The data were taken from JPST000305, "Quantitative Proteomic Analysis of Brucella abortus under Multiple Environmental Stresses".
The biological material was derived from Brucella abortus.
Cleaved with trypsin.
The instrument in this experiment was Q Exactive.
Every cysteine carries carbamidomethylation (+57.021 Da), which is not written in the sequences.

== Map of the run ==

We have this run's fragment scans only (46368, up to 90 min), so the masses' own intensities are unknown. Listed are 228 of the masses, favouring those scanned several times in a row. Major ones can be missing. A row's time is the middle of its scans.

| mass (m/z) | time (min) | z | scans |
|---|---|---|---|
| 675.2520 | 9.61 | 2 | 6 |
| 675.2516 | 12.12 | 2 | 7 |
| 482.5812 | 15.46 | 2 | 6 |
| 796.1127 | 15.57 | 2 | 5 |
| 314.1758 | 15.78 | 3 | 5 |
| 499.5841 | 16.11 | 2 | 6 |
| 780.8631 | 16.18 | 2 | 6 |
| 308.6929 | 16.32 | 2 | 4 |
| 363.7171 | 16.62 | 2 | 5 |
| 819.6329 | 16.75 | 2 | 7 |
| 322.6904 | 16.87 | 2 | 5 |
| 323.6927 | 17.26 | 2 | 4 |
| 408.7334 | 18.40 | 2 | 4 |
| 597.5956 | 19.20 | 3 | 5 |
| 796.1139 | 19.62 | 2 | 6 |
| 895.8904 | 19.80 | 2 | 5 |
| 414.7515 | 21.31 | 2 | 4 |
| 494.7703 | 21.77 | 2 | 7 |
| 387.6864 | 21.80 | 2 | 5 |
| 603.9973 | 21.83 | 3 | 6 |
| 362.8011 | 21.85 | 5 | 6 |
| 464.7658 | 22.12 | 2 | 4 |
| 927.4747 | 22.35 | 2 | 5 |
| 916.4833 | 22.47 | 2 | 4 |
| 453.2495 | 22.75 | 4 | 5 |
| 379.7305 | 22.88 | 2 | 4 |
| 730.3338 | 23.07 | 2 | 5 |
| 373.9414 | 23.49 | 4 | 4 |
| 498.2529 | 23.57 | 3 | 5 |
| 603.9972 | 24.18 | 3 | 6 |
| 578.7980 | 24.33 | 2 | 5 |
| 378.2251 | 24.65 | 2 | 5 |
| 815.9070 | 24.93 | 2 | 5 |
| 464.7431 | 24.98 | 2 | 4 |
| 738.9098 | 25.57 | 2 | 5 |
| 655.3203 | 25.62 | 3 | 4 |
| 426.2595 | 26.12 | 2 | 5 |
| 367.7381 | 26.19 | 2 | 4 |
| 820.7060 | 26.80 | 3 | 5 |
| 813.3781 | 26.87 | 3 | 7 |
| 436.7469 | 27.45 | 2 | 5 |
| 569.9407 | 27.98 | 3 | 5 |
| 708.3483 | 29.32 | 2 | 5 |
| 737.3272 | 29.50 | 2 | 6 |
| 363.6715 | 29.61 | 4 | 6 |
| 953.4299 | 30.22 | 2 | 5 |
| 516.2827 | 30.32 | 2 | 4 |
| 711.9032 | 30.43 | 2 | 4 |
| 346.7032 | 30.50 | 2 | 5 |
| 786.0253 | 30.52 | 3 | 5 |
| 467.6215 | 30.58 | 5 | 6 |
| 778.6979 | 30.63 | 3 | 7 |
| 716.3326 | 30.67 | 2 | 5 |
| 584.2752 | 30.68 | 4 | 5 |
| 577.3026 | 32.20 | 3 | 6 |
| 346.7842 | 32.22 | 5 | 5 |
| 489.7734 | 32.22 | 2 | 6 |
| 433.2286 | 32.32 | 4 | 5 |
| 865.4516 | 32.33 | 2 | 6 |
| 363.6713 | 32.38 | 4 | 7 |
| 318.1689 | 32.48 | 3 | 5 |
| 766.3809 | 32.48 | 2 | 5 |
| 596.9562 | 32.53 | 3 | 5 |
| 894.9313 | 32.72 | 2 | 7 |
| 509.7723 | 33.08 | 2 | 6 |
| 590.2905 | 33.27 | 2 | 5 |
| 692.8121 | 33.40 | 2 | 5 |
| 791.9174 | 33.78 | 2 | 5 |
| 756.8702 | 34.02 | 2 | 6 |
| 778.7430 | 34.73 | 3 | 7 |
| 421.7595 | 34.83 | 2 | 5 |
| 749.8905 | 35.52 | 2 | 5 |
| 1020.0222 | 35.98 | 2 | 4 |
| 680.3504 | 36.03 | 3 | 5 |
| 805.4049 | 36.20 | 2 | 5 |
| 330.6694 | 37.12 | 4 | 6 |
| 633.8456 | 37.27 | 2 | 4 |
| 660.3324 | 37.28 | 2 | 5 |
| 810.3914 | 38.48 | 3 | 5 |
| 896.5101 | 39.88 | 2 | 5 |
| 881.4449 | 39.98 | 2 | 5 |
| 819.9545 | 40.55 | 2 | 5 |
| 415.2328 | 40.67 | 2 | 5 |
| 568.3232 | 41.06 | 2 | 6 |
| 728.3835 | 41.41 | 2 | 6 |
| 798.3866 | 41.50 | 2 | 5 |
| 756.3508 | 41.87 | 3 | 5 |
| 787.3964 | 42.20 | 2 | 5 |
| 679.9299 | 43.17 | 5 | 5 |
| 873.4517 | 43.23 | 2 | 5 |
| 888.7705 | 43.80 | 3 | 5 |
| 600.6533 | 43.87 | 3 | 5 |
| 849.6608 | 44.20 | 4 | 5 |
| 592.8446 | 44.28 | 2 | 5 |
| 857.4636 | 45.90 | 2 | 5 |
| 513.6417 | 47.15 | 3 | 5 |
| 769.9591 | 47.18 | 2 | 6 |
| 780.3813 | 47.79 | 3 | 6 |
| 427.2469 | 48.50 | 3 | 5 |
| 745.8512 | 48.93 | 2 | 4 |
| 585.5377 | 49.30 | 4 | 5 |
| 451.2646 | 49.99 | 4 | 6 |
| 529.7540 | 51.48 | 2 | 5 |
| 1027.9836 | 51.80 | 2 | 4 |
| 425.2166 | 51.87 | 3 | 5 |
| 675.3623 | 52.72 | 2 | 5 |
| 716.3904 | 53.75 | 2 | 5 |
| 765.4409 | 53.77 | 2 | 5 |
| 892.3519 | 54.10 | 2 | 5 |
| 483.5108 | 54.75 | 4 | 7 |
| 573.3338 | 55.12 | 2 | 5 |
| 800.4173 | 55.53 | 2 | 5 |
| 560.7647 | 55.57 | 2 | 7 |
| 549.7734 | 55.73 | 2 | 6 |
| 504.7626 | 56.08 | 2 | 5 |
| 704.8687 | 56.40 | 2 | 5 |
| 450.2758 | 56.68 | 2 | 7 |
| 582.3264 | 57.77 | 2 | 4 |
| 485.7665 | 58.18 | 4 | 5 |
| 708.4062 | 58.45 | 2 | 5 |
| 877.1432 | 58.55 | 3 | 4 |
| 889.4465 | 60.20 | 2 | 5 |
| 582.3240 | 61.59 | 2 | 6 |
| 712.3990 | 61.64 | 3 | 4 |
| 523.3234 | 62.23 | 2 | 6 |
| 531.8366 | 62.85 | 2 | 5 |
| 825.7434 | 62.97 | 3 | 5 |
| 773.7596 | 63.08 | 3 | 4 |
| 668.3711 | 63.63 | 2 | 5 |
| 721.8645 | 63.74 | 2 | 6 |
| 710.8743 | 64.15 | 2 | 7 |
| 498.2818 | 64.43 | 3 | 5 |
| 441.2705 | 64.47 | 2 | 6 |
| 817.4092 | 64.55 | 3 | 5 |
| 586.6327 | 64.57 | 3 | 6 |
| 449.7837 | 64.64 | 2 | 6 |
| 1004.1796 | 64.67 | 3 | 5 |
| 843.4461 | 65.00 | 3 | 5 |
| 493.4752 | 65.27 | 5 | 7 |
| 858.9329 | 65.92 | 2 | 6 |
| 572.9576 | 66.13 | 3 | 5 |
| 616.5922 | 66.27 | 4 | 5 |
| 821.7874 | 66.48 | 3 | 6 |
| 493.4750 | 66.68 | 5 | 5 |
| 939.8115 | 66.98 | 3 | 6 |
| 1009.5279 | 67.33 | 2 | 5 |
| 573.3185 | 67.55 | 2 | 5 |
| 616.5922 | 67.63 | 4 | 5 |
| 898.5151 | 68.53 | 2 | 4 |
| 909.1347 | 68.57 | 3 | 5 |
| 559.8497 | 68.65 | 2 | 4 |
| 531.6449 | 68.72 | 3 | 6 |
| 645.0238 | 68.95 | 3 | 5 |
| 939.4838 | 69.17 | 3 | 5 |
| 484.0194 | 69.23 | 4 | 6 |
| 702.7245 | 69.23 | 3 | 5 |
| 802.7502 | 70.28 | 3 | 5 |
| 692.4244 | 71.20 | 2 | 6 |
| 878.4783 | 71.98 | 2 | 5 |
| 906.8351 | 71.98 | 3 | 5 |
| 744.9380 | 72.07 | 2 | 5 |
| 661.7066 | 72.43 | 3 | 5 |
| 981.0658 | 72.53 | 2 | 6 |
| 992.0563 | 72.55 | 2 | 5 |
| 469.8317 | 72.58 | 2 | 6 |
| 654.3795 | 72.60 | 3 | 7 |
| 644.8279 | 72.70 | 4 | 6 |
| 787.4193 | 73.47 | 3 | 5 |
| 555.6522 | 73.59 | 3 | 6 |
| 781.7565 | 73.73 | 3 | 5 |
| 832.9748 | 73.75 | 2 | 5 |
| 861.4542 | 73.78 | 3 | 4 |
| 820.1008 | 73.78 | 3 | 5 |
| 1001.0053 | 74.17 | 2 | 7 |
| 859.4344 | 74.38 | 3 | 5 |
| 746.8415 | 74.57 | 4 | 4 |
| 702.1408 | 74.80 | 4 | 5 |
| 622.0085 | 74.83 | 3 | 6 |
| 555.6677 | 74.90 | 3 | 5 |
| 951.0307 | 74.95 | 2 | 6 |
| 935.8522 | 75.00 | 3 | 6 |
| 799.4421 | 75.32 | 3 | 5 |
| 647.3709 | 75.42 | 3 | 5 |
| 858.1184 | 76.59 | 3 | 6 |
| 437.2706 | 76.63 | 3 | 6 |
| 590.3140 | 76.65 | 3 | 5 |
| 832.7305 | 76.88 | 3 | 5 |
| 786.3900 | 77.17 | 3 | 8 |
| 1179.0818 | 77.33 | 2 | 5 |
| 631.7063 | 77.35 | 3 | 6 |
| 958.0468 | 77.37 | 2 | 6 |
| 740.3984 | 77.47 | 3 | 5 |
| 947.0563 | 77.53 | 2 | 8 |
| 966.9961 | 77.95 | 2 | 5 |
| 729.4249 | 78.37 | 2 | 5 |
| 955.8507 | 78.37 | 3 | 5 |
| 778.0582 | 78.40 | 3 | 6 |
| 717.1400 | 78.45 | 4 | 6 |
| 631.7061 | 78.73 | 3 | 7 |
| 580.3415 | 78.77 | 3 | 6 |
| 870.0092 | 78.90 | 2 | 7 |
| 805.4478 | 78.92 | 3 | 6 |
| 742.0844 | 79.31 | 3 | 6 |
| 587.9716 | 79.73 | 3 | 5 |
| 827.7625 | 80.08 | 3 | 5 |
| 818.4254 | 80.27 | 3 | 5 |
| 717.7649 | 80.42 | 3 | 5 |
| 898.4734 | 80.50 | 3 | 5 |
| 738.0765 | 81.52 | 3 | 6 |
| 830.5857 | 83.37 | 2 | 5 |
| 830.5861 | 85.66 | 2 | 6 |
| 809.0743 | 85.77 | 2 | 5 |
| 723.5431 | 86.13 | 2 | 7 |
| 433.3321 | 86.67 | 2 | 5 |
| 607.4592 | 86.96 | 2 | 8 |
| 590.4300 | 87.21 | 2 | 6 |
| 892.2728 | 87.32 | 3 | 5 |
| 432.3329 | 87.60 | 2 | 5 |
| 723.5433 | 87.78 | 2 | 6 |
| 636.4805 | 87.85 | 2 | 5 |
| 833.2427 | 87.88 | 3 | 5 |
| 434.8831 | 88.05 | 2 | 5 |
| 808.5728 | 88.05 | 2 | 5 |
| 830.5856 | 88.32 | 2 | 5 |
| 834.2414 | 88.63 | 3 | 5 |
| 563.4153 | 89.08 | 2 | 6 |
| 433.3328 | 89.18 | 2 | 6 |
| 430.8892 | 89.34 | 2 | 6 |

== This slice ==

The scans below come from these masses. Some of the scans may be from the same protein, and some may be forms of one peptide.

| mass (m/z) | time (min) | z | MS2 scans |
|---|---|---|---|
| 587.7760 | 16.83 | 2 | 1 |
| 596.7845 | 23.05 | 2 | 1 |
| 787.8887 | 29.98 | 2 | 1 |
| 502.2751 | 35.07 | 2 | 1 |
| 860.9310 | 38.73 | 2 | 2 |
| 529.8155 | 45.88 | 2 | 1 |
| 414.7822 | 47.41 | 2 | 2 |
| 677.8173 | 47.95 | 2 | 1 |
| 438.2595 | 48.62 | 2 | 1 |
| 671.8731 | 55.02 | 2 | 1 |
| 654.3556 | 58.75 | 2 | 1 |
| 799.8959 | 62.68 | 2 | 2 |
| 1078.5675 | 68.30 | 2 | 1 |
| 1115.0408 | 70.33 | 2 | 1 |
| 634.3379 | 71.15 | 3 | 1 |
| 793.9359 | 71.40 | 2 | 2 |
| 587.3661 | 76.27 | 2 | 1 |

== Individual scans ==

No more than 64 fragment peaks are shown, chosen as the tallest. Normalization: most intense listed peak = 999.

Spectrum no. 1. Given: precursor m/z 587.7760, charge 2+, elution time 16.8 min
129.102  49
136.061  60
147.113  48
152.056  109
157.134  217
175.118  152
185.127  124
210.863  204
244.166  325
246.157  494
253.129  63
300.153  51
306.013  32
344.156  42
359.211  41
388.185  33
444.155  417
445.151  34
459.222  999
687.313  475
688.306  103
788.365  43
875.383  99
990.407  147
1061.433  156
Hits:
* IADSTPACDPK, 99%
Protein: AP endonuclease family 1 domain protein (BruAb1_0641, Q57EB8)
Annotation: y1-H2O+ = 129.10, y1+ = 147.11, a2+ = 157.13, b2+ = 185.13, y2+ = 244.17, b3+ = 300.15, y6++ = 344.16, int. PACD = 444.16, y6+ = 687.31, y7+ = 788.37, y8+ = 875.38, y9+ = 990.41, y10+ = 1061.43

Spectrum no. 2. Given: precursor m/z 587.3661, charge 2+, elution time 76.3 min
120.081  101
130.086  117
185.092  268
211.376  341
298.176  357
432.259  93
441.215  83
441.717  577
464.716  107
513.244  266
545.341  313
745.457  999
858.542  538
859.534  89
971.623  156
Hits:
* TTLLSLLSGIR, 99%
Protein: Iron compound ABC transporter, ATP-binding protein (BruAb2_0478, Q578N4)
Annotation: b2-H2O+ = 185.09, b3-H2O+ = 298.18, y4+ = 432.26, y5+ = 545.34, y7+ = 745.46, y8+ = 858.54, y9+ = 971.62

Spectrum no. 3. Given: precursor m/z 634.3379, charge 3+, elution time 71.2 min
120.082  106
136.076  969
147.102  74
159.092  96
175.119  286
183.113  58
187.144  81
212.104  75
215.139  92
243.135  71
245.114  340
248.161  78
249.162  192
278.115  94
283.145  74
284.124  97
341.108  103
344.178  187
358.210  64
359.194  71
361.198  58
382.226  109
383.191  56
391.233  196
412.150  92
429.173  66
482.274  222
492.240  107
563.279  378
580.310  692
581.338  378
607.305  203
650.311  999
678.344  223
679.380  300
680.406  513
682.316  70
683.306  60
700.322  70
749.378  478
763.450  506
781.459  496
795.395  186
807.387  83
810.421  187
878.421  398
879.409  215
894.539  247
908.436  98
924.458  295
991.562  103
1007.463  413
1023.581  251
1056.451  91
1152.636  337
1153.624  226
Hits:
* IRPDVVTLEEVSAMWR, 99%
Protein: AP endonuclease family 1 domain protein (BruAb1_0641, Q57EB8)
Annotation: Imm-W = 159.09, y1+ = 175.12, int. TL-CO = 187.14, int. TL = 215.14, int. LE = 243.14, y2+ = 361.20, b7-H2O++ = 382.23, b7++ = 391.23, b4+ = 482.27, y3+ = 492.24, y4+ = 563.28, b5+ = 581.34, y5+ = 650.31, b6+ = 680.41, y6+ = 749.38, b7-H2O+ = 763.45, b7+ = 781.46, y7+ = 878.42, b8+ = 894.54, y8+ = 1007.46, b9+ = 1023.58, b10+ = 1152.64

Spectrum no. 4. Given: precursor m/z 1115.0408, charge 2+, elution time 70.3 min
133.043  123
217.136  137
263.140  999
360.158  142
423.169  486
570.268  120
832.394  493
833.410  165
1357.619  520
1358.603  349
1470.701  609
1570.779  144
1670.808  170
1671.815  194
Hits:
* MLDAQTVLAETSHPVGGVCPF, 90%
Protein: YbaK/aminoacyl-tRNA synthetase-associated domain-containing protein (BruAb2_0663, Q577W1)
Annotation: Imm-C(cam) = 133.04, a2+ = 217.14, y2+ = 263.14, b3+ = 360.16, y3+ = 423.17, y11-H2O++ = 570.27, y8+ = 832.39, y13+ = 1357.62, y14+ = 1470.70, y16+ = 1670.81, y16+ M+1 = 1671.82

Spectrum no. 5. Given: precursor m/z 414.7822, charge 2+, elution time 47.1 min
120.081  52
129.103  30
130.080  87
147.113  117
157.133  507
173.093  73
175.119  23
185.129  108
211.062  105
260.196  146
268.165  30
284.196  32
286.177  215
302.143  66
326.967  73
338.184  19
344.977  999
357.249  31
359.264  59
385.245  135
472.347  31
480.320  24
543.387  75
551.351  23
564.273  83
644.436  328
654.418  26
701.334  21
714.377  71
Hits:
* ALTALVIK, 99%
Protein: RNA methyltransferase hypothetical, TrmA family (BruAb1_0460, Q57ES9)
Annotation: y1-H2O+ = 129.10, y1+ = 147.11, a2+ = 157.13, int. TA = 173.09, b2+ = 185.13, y2+ = 260.20, b3-H2O+ = 268.17, int. ALV = 284.20, b3+ = 286.18, y3+ = 359.26, int. TALV = 385.25, y4+ = 472.35, y5+ = 543.39, b6-H2O+ = 551.35, y6+ = 644.44

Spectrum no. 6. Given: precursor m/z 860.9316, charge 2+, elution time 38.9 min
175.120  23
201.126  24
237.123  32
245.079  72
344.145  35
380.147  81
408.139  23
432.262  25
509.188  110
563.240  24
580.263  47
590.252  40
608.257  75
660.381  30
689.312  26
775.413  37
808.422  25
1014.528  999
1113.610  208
Hits:
* TYDEVVPAAGATNSAVR, 90%
Protein: YbaK/aminoacyl-tRNA synthetase-associated domain-containing protein (BruAb2_0663, Q577W1)
Annotation: y1+ = 175.12, a2+ = 237.12, int. DE = 245.08, int. DEV = 344.15, b3+ = 380.15, int. YDE = 408.14, y4+ = 432.26, b4+ = 509.19, a5+ = 580.26, b5-H2O+ = 590.25, b5+ = 608.26, b6-H2O+ = 689.31, y8+ = 775.41, y11+ = 1014.53, y12+ = 1113.61

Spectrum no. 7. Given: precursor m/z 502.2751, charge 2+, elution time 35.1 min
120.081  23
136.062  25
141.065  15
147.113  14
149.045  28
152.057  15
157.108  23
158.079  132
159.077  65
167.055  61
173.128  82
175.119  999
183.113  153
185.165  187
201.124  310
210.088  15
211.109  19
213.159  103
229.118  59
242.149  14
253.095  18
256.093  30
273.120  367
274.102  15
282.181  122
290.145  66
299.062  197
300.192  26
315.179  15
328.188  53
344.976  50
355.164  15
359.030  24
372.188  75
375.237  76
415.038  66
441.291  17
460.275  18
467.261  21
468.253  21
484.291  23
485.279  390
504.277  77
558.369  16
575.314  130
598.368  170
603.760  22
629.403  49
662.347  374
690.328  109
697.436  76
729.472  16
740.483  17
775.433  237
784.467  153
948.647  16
Hits:
* EVLSAESIR, 99%
Protein: Iron compound ABC transporter, ATP-binding protein (BruAb2_0478, Q578N4)
Annotation: int. SA-H2O = 141.07, y1-H2O+ = 157.11, int. SA = 159.08, y1+ = 175.12, int. VL-CO = 185.17, a2+ = 201.12, b2-H2O+ = 211.11, int. VL = 213.16, b2+ = 229.12, int. VLS-H2O = 282.18, int. VLS = 300.19, y3+ = 375.24, y4+ = 504.28, y5+ = 575.31, y6+ = 662.35, y7+ = 775.43

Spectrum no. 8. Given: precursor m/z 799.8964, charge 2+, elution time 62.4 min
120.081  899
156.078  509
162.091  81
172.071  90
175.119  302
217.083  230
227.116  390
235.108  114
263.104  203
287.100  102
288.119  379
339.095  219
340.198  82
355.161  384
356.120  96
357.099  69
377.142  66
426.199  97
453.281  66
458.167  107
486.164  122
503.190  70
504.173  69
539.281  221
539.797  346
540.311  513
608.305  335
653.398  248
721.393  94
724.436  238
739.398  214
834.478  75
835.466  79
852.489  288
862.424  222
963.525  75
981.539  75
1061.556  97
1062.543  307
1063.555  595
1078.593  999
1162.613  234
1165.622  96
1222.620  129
Hits:
* FDNGSPEQALSLIAH, 99%
Protein: AP endonuclease family 1 domain protein (BruAb1_0641, Q57EB8)
Annotation: Imm-F = 120.08, y1+ = 156.08, int. NG = 172.07, y2+ = 227.12, a2+ = 235.11, b2+ = 263.10, int. DNG = 287.10, y3+ = 340.20, int. PEQ = 355.16, b3+ = 377.14, int. PEQA = 426.20, y4+ = 453.28, b5-H2O+ = 503.19, b5-NH3+ = 504.17, int. PEQAL = 539.28, y10++ = 539.80, y5+ = 540.31, y6+ = 653.40, y7+ = 724.44, y8-H2O+ = 834.48, y8-NH3+ = 835.47, y8+ = 852.49, y9-H2O+ = 963.53, y9+ = 981.54, y10-NH3+ = 1061.56, y10+ = 1078.59, y11+ = 1165.62, y12+ = 1222.62

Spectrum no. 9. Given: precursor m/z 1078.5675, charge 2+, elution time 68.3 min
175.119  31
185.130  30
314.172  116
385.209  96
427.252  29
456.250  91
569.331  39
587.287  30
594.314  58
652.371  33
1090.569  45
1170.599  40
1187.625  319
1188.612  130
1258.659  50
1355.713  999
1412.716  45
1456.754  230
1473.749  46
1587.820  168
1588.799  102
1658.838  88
Hits:
* IAELAAMTPAPPTGPTWLYR, 99%
Protein: AP endonuclease family 1 domain protein (BruAb1_0641, Q57EB8)
Annotation: y1+ = 175.12, b2+ = 185.13, b3+ = 314.17, int. AELA = 385.21, b4+ = 427.25, b6+ = 569.33, y10++ = 594.31, y9+ = 1090.57, y10-NH3+ = 1170.60, y10+ = 1187.63, y11+ = 1258.66, y12+ = 1355.71, y13+ = 1456.75, y15+ = 1658.84

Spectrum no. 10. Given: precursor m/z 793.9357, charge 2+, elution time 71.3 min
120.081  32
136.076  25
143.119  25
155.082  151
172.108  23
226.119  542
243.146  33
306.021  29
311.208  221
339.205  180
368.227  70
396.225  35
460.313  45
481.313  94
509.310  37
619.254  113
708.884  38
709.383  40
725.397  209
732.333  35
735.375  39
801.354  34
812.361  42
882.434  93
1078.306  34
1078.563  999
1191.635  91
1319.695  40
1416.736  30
Hits:
* GLPGALPVFCDISLK, 99%
Protein: YbaK/aminoacyl-tRNA synthetase-associated domain-containing protein (BruAb2_0663, Q577W1)
Annotation: Imm-F = 120.08, a2+ = 143.12, int. PG = 155.08, int. PGA = 226.12, int. LPGA = 339.21, a5+ = 368.23, b5+ = 396.23, y4+ = 460.31, a6+ = 481.31, b6+ = 509.31, int. PVFCD = 619.25, y13++ = 708.88, y13++ M+1 = 709.38, y6+ = 735.38, y7+ = 882.43, y9+ = 1078.56, y10+ = 1191.64, y12+ = 1319.70, y13+ = 1416.74

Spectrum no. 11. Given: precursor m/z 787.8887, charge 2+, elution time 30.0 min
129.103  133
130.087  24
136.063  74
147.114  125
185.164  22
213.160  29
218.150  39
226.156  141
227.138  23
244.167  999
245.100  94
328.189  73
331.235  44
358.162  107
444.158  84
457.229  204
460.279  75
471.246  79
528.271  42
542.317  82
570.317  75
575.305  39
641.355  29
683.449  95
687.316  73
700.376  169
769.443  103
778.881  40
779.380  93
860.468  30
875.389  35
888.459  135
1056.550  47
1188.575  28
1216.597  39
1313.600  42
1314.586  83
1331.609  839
Compared with scan 1, the neutral mass is about 400.23 Da heavier. The peaks in common include that scan's y1+, y2+, y6+ and y8+. Shifted by that mass: scan 1's b3+ to 700.38 (b6+ here).
Hits:
* RPFIADSTPACDPK, 90%
Protein: AP endonuclease family 1 domain protein (BruAb1_0641, Q57EB8)
Annotation: y1-H2O+ = 129.10, y1-NH3+ = 130.09, y1+ = 147.11, y2-H2O+ = 226.16, y2-NH3+ = 227.14, y2+ = 244.17, int. PACD = 444.16, y6+ = 687.32, b6+ = 700.38, precursor-H2O++ = 778.88, precursor-NH3++ = 779.38, a8+ = 860.47, y8+ = 875.39, b8+ = 888.46, b10+ = 1056.55, b11+ = 1216.60, b12-H2O+ = 1313.60, b12-NH3+ = 1314.59, b12+ = 1331.61

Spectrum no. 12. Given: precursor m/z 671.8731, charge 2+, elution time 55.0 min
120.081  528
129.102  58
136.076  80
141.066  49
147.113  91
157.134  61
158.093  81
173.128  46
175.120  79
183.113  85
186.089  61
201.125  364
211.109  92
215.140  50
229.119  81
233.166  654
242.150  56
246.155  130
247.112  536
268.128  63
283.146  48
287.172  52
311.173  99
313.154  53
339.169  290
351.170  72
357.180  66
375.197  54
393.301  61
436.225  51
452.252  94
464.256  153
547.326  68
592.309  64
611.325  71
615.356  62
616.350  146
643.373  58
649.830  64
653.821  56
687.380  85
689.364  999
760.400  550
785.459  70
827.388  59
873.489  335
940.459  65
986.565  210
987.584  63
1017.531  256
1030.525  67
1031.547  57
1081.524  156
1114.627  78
Hits:
* EVGALLAPGSGPFK, 99%
Protein: RNA methyltransferase hypothetical, TrmA family (BruAb1_0460, Q57ES9)
Annotation: Imm-F = 120.08, y1-H2O+ = 129.10, y1+ = 147.11, a2+ = 201.13, b2-H2O+ = 211.11, b2+ = 229.12, int. GAL = 242.15, b3-H2O+ = 268.13, int. APGS = 313.15, b4-H2O+ = 339.17, b4+ = 357.18, b5-H2O+ = 452.25, y6+ = 592.31, y7+ = 689.36, y8+ = 760.40, y9+ = 873.49, y10+ = 986.57, b12-H2O+ = 1031.55, y12+ = 1114.63

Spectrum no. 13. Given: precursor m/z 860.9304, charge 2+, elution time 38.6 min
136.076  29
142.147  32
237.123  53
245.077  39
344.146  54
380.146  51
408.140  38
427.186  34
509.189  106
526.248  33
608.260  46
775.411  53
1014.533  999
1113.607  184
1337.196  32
Same precursor as scan 6 and at about the same time. Shared peaks include that scan's b3+, b4+, b5+, y8+, y11+ and y12+.
Hits:
* TYDEVVPAAGATNSAVR, 90%
Protein: YbaK/aminoacyl-tRNA synthetase-associated domain-containing protein (BruAb2_0663, Q577W1)
Annotation: Imm-Y = 136.08, a2+ = 237.12, int. DE = 245.08, int. DEV = 344.15, b3+ = 380.15, int. YDE = 408.14, b4+ = 509.19, b5+ = 608.26, y8+ = 775.41, y11+ = 1014.53, y12+ = 1113.61

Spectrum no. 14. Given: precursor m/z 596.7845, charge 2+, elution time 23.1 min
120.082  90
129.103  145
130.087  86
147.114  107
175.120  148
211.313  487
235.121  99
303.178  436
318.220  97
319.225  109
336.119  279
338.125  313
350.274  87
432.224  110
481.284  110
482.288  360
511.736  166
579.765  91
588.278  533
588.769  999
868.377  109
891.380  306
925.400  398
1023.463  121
Hits:
* AVPGGTYDEAGR, 99%
Protein: Proline-rich extensin (BruAb2_0441, Q578R9)
Annotation: y1+ = 175.12, y3+ = 303.18, y4+ = 432.22, y10++ = 511.74, precursor-NH3++ = 588.28, y8+ = 868.38, y9+ = 925.40

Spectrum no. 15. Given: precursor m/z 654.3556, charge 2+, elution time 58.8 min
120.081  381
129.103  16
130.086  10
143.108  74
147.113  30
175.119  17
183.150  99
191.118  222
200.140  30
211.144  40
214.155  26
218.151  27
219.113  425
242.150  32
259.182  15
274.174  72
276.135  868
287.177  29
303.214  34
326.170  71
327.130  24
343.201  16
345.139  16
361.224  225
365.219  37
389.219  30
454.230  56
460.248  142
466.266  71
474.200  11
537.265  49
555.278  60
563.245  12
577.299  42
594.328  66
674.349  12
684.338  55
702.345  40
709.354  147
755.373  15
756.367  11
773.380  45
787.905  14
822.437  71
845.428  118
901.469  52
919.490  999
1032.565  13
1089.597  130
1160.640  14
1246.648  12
Hits:
* FAGLPIDQTFAK, 99%
Protein: AP endonuclease family 1 domain protein (BruAb1_0641, Q57EB8)
Annotation: Imm-F = 120.08, y1-H2O+ = 129.10, y1-NH3+ = 130.09, y1+ = 147.11, int. LP-CO = 183.15, a2+ = 191.12, y2-H2O+ = 200.14, int. LP = 211.14, y2+ = 218.15, b2+ = 219.11, int. AGL = 242.15, b3+ = 276.14, int. PID = 326.17, int. DQT-H2O = 327.13, int. DQT = 345.14, a4+ = 361.22, y3+ = 365.22, b4+ = 389.22, int. PIDQ = 454.23, y8++ = 460.25, y4+ = 466.27, int. PIDQT = 555.28, y5-NH3+ = 577.30, y5+ = 594.33, int. PIDQTF = 702.35, y6+ = 709.35, y7+ = 822.44, y8+ = 919.49, y9+ = 1032.57, y10+ = 1089.60, y11+ = 1160.64

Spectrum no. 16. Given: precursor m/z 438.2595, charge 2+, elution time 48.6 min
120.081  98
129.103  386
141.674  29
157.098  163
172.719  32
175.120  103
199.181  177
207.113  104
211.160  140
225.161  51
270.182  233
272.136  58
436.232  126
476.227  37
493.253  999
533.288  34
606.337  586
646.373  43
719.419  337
Hits:
* GVLLGFNR, 99%
Protein: RNA methyltransferase hypothetical, TrmA family (BruAb1_0460, Q57ES9)
Annotation: Imm-F = 120.08, a2+ = 129.10, b2+ = 157.10, y1+ = 175.12, b3+ = 270.18, y2-NH3+ = 272.14, y3+ = 436.23, y4-NH3+ = 476.23, y4+ = 493.25, y5+ = 606.34, y6+ = 719.42

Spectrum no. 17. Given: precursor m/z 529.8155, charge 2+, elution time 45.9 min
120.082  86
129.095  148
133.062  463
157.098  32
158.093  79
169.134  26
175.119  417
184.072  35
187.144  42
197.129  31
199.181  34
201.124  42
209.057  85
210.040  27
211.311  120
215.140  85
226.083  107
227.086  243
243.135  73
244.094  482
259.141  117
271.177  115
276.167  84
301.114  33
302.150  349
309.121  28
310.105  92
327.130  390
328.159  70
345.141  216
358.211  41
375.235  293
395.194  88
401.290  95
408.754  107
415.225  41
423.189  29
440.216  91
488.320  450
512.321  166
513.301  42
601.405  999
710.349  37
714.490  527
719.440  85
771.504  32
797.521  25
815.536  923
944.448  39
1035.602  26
Hits:
* DQTILIVTR, 99%
Protein: YbaK/aminoacyl-tRNA synthetase-associated domain-containing protein (BruAb2_0663, Q577W1)
Annotation: y1-NH3+ = 158.09, y1+ = 175.12, int. TI-CO = 187.14, int. TI-H2O = 197.13, int. VT = 201.12, int. TI = 215.14, b2-H2O+ = 226.08, b2+ = 244.09, y2-NH3+ = 259.14, y2+ = 276.17, b3-H2O+ = 327.13, b3+ = 345.14, y3-NH3+ = 358.21, y3+ = 375.24, b4-H2O+ = 440.22, y4+ = 488.32, y5+ = 601.41, y6+ = 714.49, y7-H2O+ = 797.52, y7+ = 815.54

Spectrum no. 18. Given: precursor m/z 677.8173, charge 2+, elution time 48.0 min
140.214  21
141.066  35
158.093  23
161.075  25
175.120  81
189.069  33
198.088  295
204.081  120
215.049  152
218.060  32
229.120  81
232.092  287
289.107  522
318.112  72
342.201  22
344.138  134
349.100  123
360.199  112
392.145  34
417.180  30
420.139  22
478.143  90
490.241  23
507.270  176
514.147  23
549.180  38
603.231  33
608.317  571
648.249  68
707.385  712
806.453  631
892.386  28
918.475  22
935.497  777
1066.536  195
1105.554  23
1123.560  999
Hits:
* ACGMEVVTFAGGR, 99%
Protein: Hypothetical extradiol ring-cleaving dioxygenase (BruAb2_0233, Q579L3)
Annotation: y1-NH3+ = 158.09, int. GM-CO = 161.08, y1+ = 175.12, int. GM = 189.07, a2+ = 204.08, int. CG = 218.06, int. EV = 229.12, int. GME = 318.11, int. CGM = 349.10, y4+ = 360.20, a4+ = 392.15, int. GMEV = 417.18, b4+ = 420.14, int. CGME = 478.14, y5-NH3+ = 490.24, y5+ = 507.27, b5+ = 549.18, y6+ = 608.32, b6+ = 648.25, y7+ = 707.39, y8+ = 806.45, y9-NH3+ = 918.48, y9+ = 935.50, y10+ = 1066.54, y11-H2O+ = 1105.55, y11+ = 1123.56

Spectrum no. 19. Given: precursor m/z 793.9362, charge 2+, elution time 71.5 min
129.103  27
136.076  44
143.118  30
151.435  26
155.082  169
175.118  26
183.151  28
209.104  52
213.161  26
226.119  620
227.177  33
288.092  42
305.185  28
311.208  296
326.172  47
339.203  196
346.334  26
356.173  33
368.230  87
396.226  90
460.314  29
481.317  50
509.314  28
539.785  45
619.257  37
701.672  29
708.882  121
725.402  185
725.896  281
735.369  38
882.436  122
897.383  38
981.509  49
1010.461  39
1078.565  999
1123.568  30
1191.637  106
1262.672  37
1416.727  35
Same precursor as scan 10 and at about the same time. The peaks in common include scan 10's b5+, b6+, y4+, y6+, y7+, y9+, y10+ and y13++.
Hits:
* GLPGALPVFCDISLK, 99%
Protein: YbaK/aminoacyl-tRNA synthetase-associated domain-containing protein (BruAb2_0663, Q577W1)
Annotation: y1-H2O+ = 129.10, a2+ = 143.12, int. PG = 155.08, int. PGA = 226.12, int. LPGA = 339.20, a5+ = 368.23, b5+ = 396.23, y4+ = 460.31, a6+ = 481.32, b6+ = 509.31, y9++ = 539.79, int. PVFCD = 619.26, y13++ = 708.88, y6+ = 735.37, y7+ = 882.44, y8+ = 981.51, y9+ = 1078.57, y10+ = 1191.64, y11+ = 1262.67

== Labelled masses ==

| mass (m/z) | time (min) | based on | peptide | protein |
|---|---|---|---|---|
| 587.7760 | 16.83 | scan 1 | IADSTPACDPK | AP endonuclease family 1 domain protein (Q57EB8) |
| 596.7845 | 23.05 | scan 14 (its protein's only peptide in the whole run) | AVPGGTYDEAGR | Proline-rich extensin (Q578R9) (rests on one peptide) |
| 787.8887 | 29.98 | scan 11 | RPFIADSTPACDPK | AP endonuclease family 1 domain protein (Q57EB8) |
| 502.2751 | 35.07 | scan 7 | EVLSAESIR | Iron compound ABC transporter, ATP-binding protein (Q578N4) |
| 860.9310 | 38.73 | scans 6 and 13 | TYDEVVPAAGATNSAVR | YbaK/aminoacyl-tRNA synthetase-associated domain-containing protein (Q577W1) |
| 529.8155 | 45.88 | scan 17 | DQTILIVTR | YbaK/aminoacyl-tRNA synthetase-associated domain-containing protein (Q577W1) |
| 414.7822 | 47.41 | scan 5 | ALTALVIK | RNA methyltransferase hypothetical, TrmA family (Q57ES9) |
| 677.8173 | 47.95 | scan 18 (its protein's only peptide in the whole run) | ACGMEVVTFAGGR | Hypothetical extradiol ring-cleaving dioxygenase (Q579L3) (rests on one peptide) |
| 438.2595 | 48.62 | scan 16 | GVLLGFNR | RNA methyltransferase hypothetical, TrmA family (Q57ES9) |
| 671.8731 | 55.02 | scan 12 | EVGALLAPGSGPFK | RNA methyltransferase hypothetical, TrmA family (Q57ES9) |
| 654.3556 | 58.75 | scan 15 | FAGLPIDQTFAK | AP endonuclease family 1 domain protein (Q57EB8) |
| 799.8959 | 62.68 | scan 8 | FDNGSPEQALSLIAH | AP endonuclease family 1 domain protein (Q57EB8) |
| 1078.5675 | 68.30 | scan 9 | IAELAAMTPAPPTGPTWLYR | AP endonuclease family 1 domain protein (Q57EB8) |
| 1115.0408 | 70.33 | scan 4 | MLDAQTVLAETSHPVGGVCPF | YbaK/aminoacyl-tRNA synthetase-associated domain-containing protein (Q577W1) |
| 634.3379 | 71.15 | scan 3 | IRPDVVTLEEVSAMWR | AP endonuclease family 1 domain protein (Q57EB8) |
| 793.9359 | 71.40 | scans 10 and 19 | GLPGALPVFCDISLK | YbaK/aminoacyl-tRNA synthetase-associated domain-containing protein (Q577W1) |
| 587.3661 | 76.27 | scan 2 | TTLLSLLSGIR | Iron compound ABC transporter, ATP-binding protein (Q578N4) |

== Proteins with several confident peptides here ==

- Scans 1, 3, 8, 9, 11 and 15: 6 peptides of AP endonuclease family 1 domain protein (BruAb1_0641, Q57EB8). These scans cover residues 108-138, 169-182, 248-267 and 275-286 of its 322 residues.
- Scans 2 and 7: 2 peptides of Iron compound ABC transporter, ATP-binding protein (BruAb2_0478, Q578N4). These scans cover residues 42-52 and 221-229 of its 264 residues.
- Scans 4, 6, 10, 13, 17 and 19: 4 peptides of YbaK/aminoacyl-tRNA synthetase-associated domain-containing protein (BruAb2_0663, Q577W1). These scans cover residues 53-61 and 81-133 of its 152 residues.
- Scans 5, 12 and 16: 3 peptides of RNA methyltransferase hypothetical, TrmA family (BruAb1_0460, Q57ES9). These scans cover residues 130-137, 165-178 and 205-212 of its 415 residues.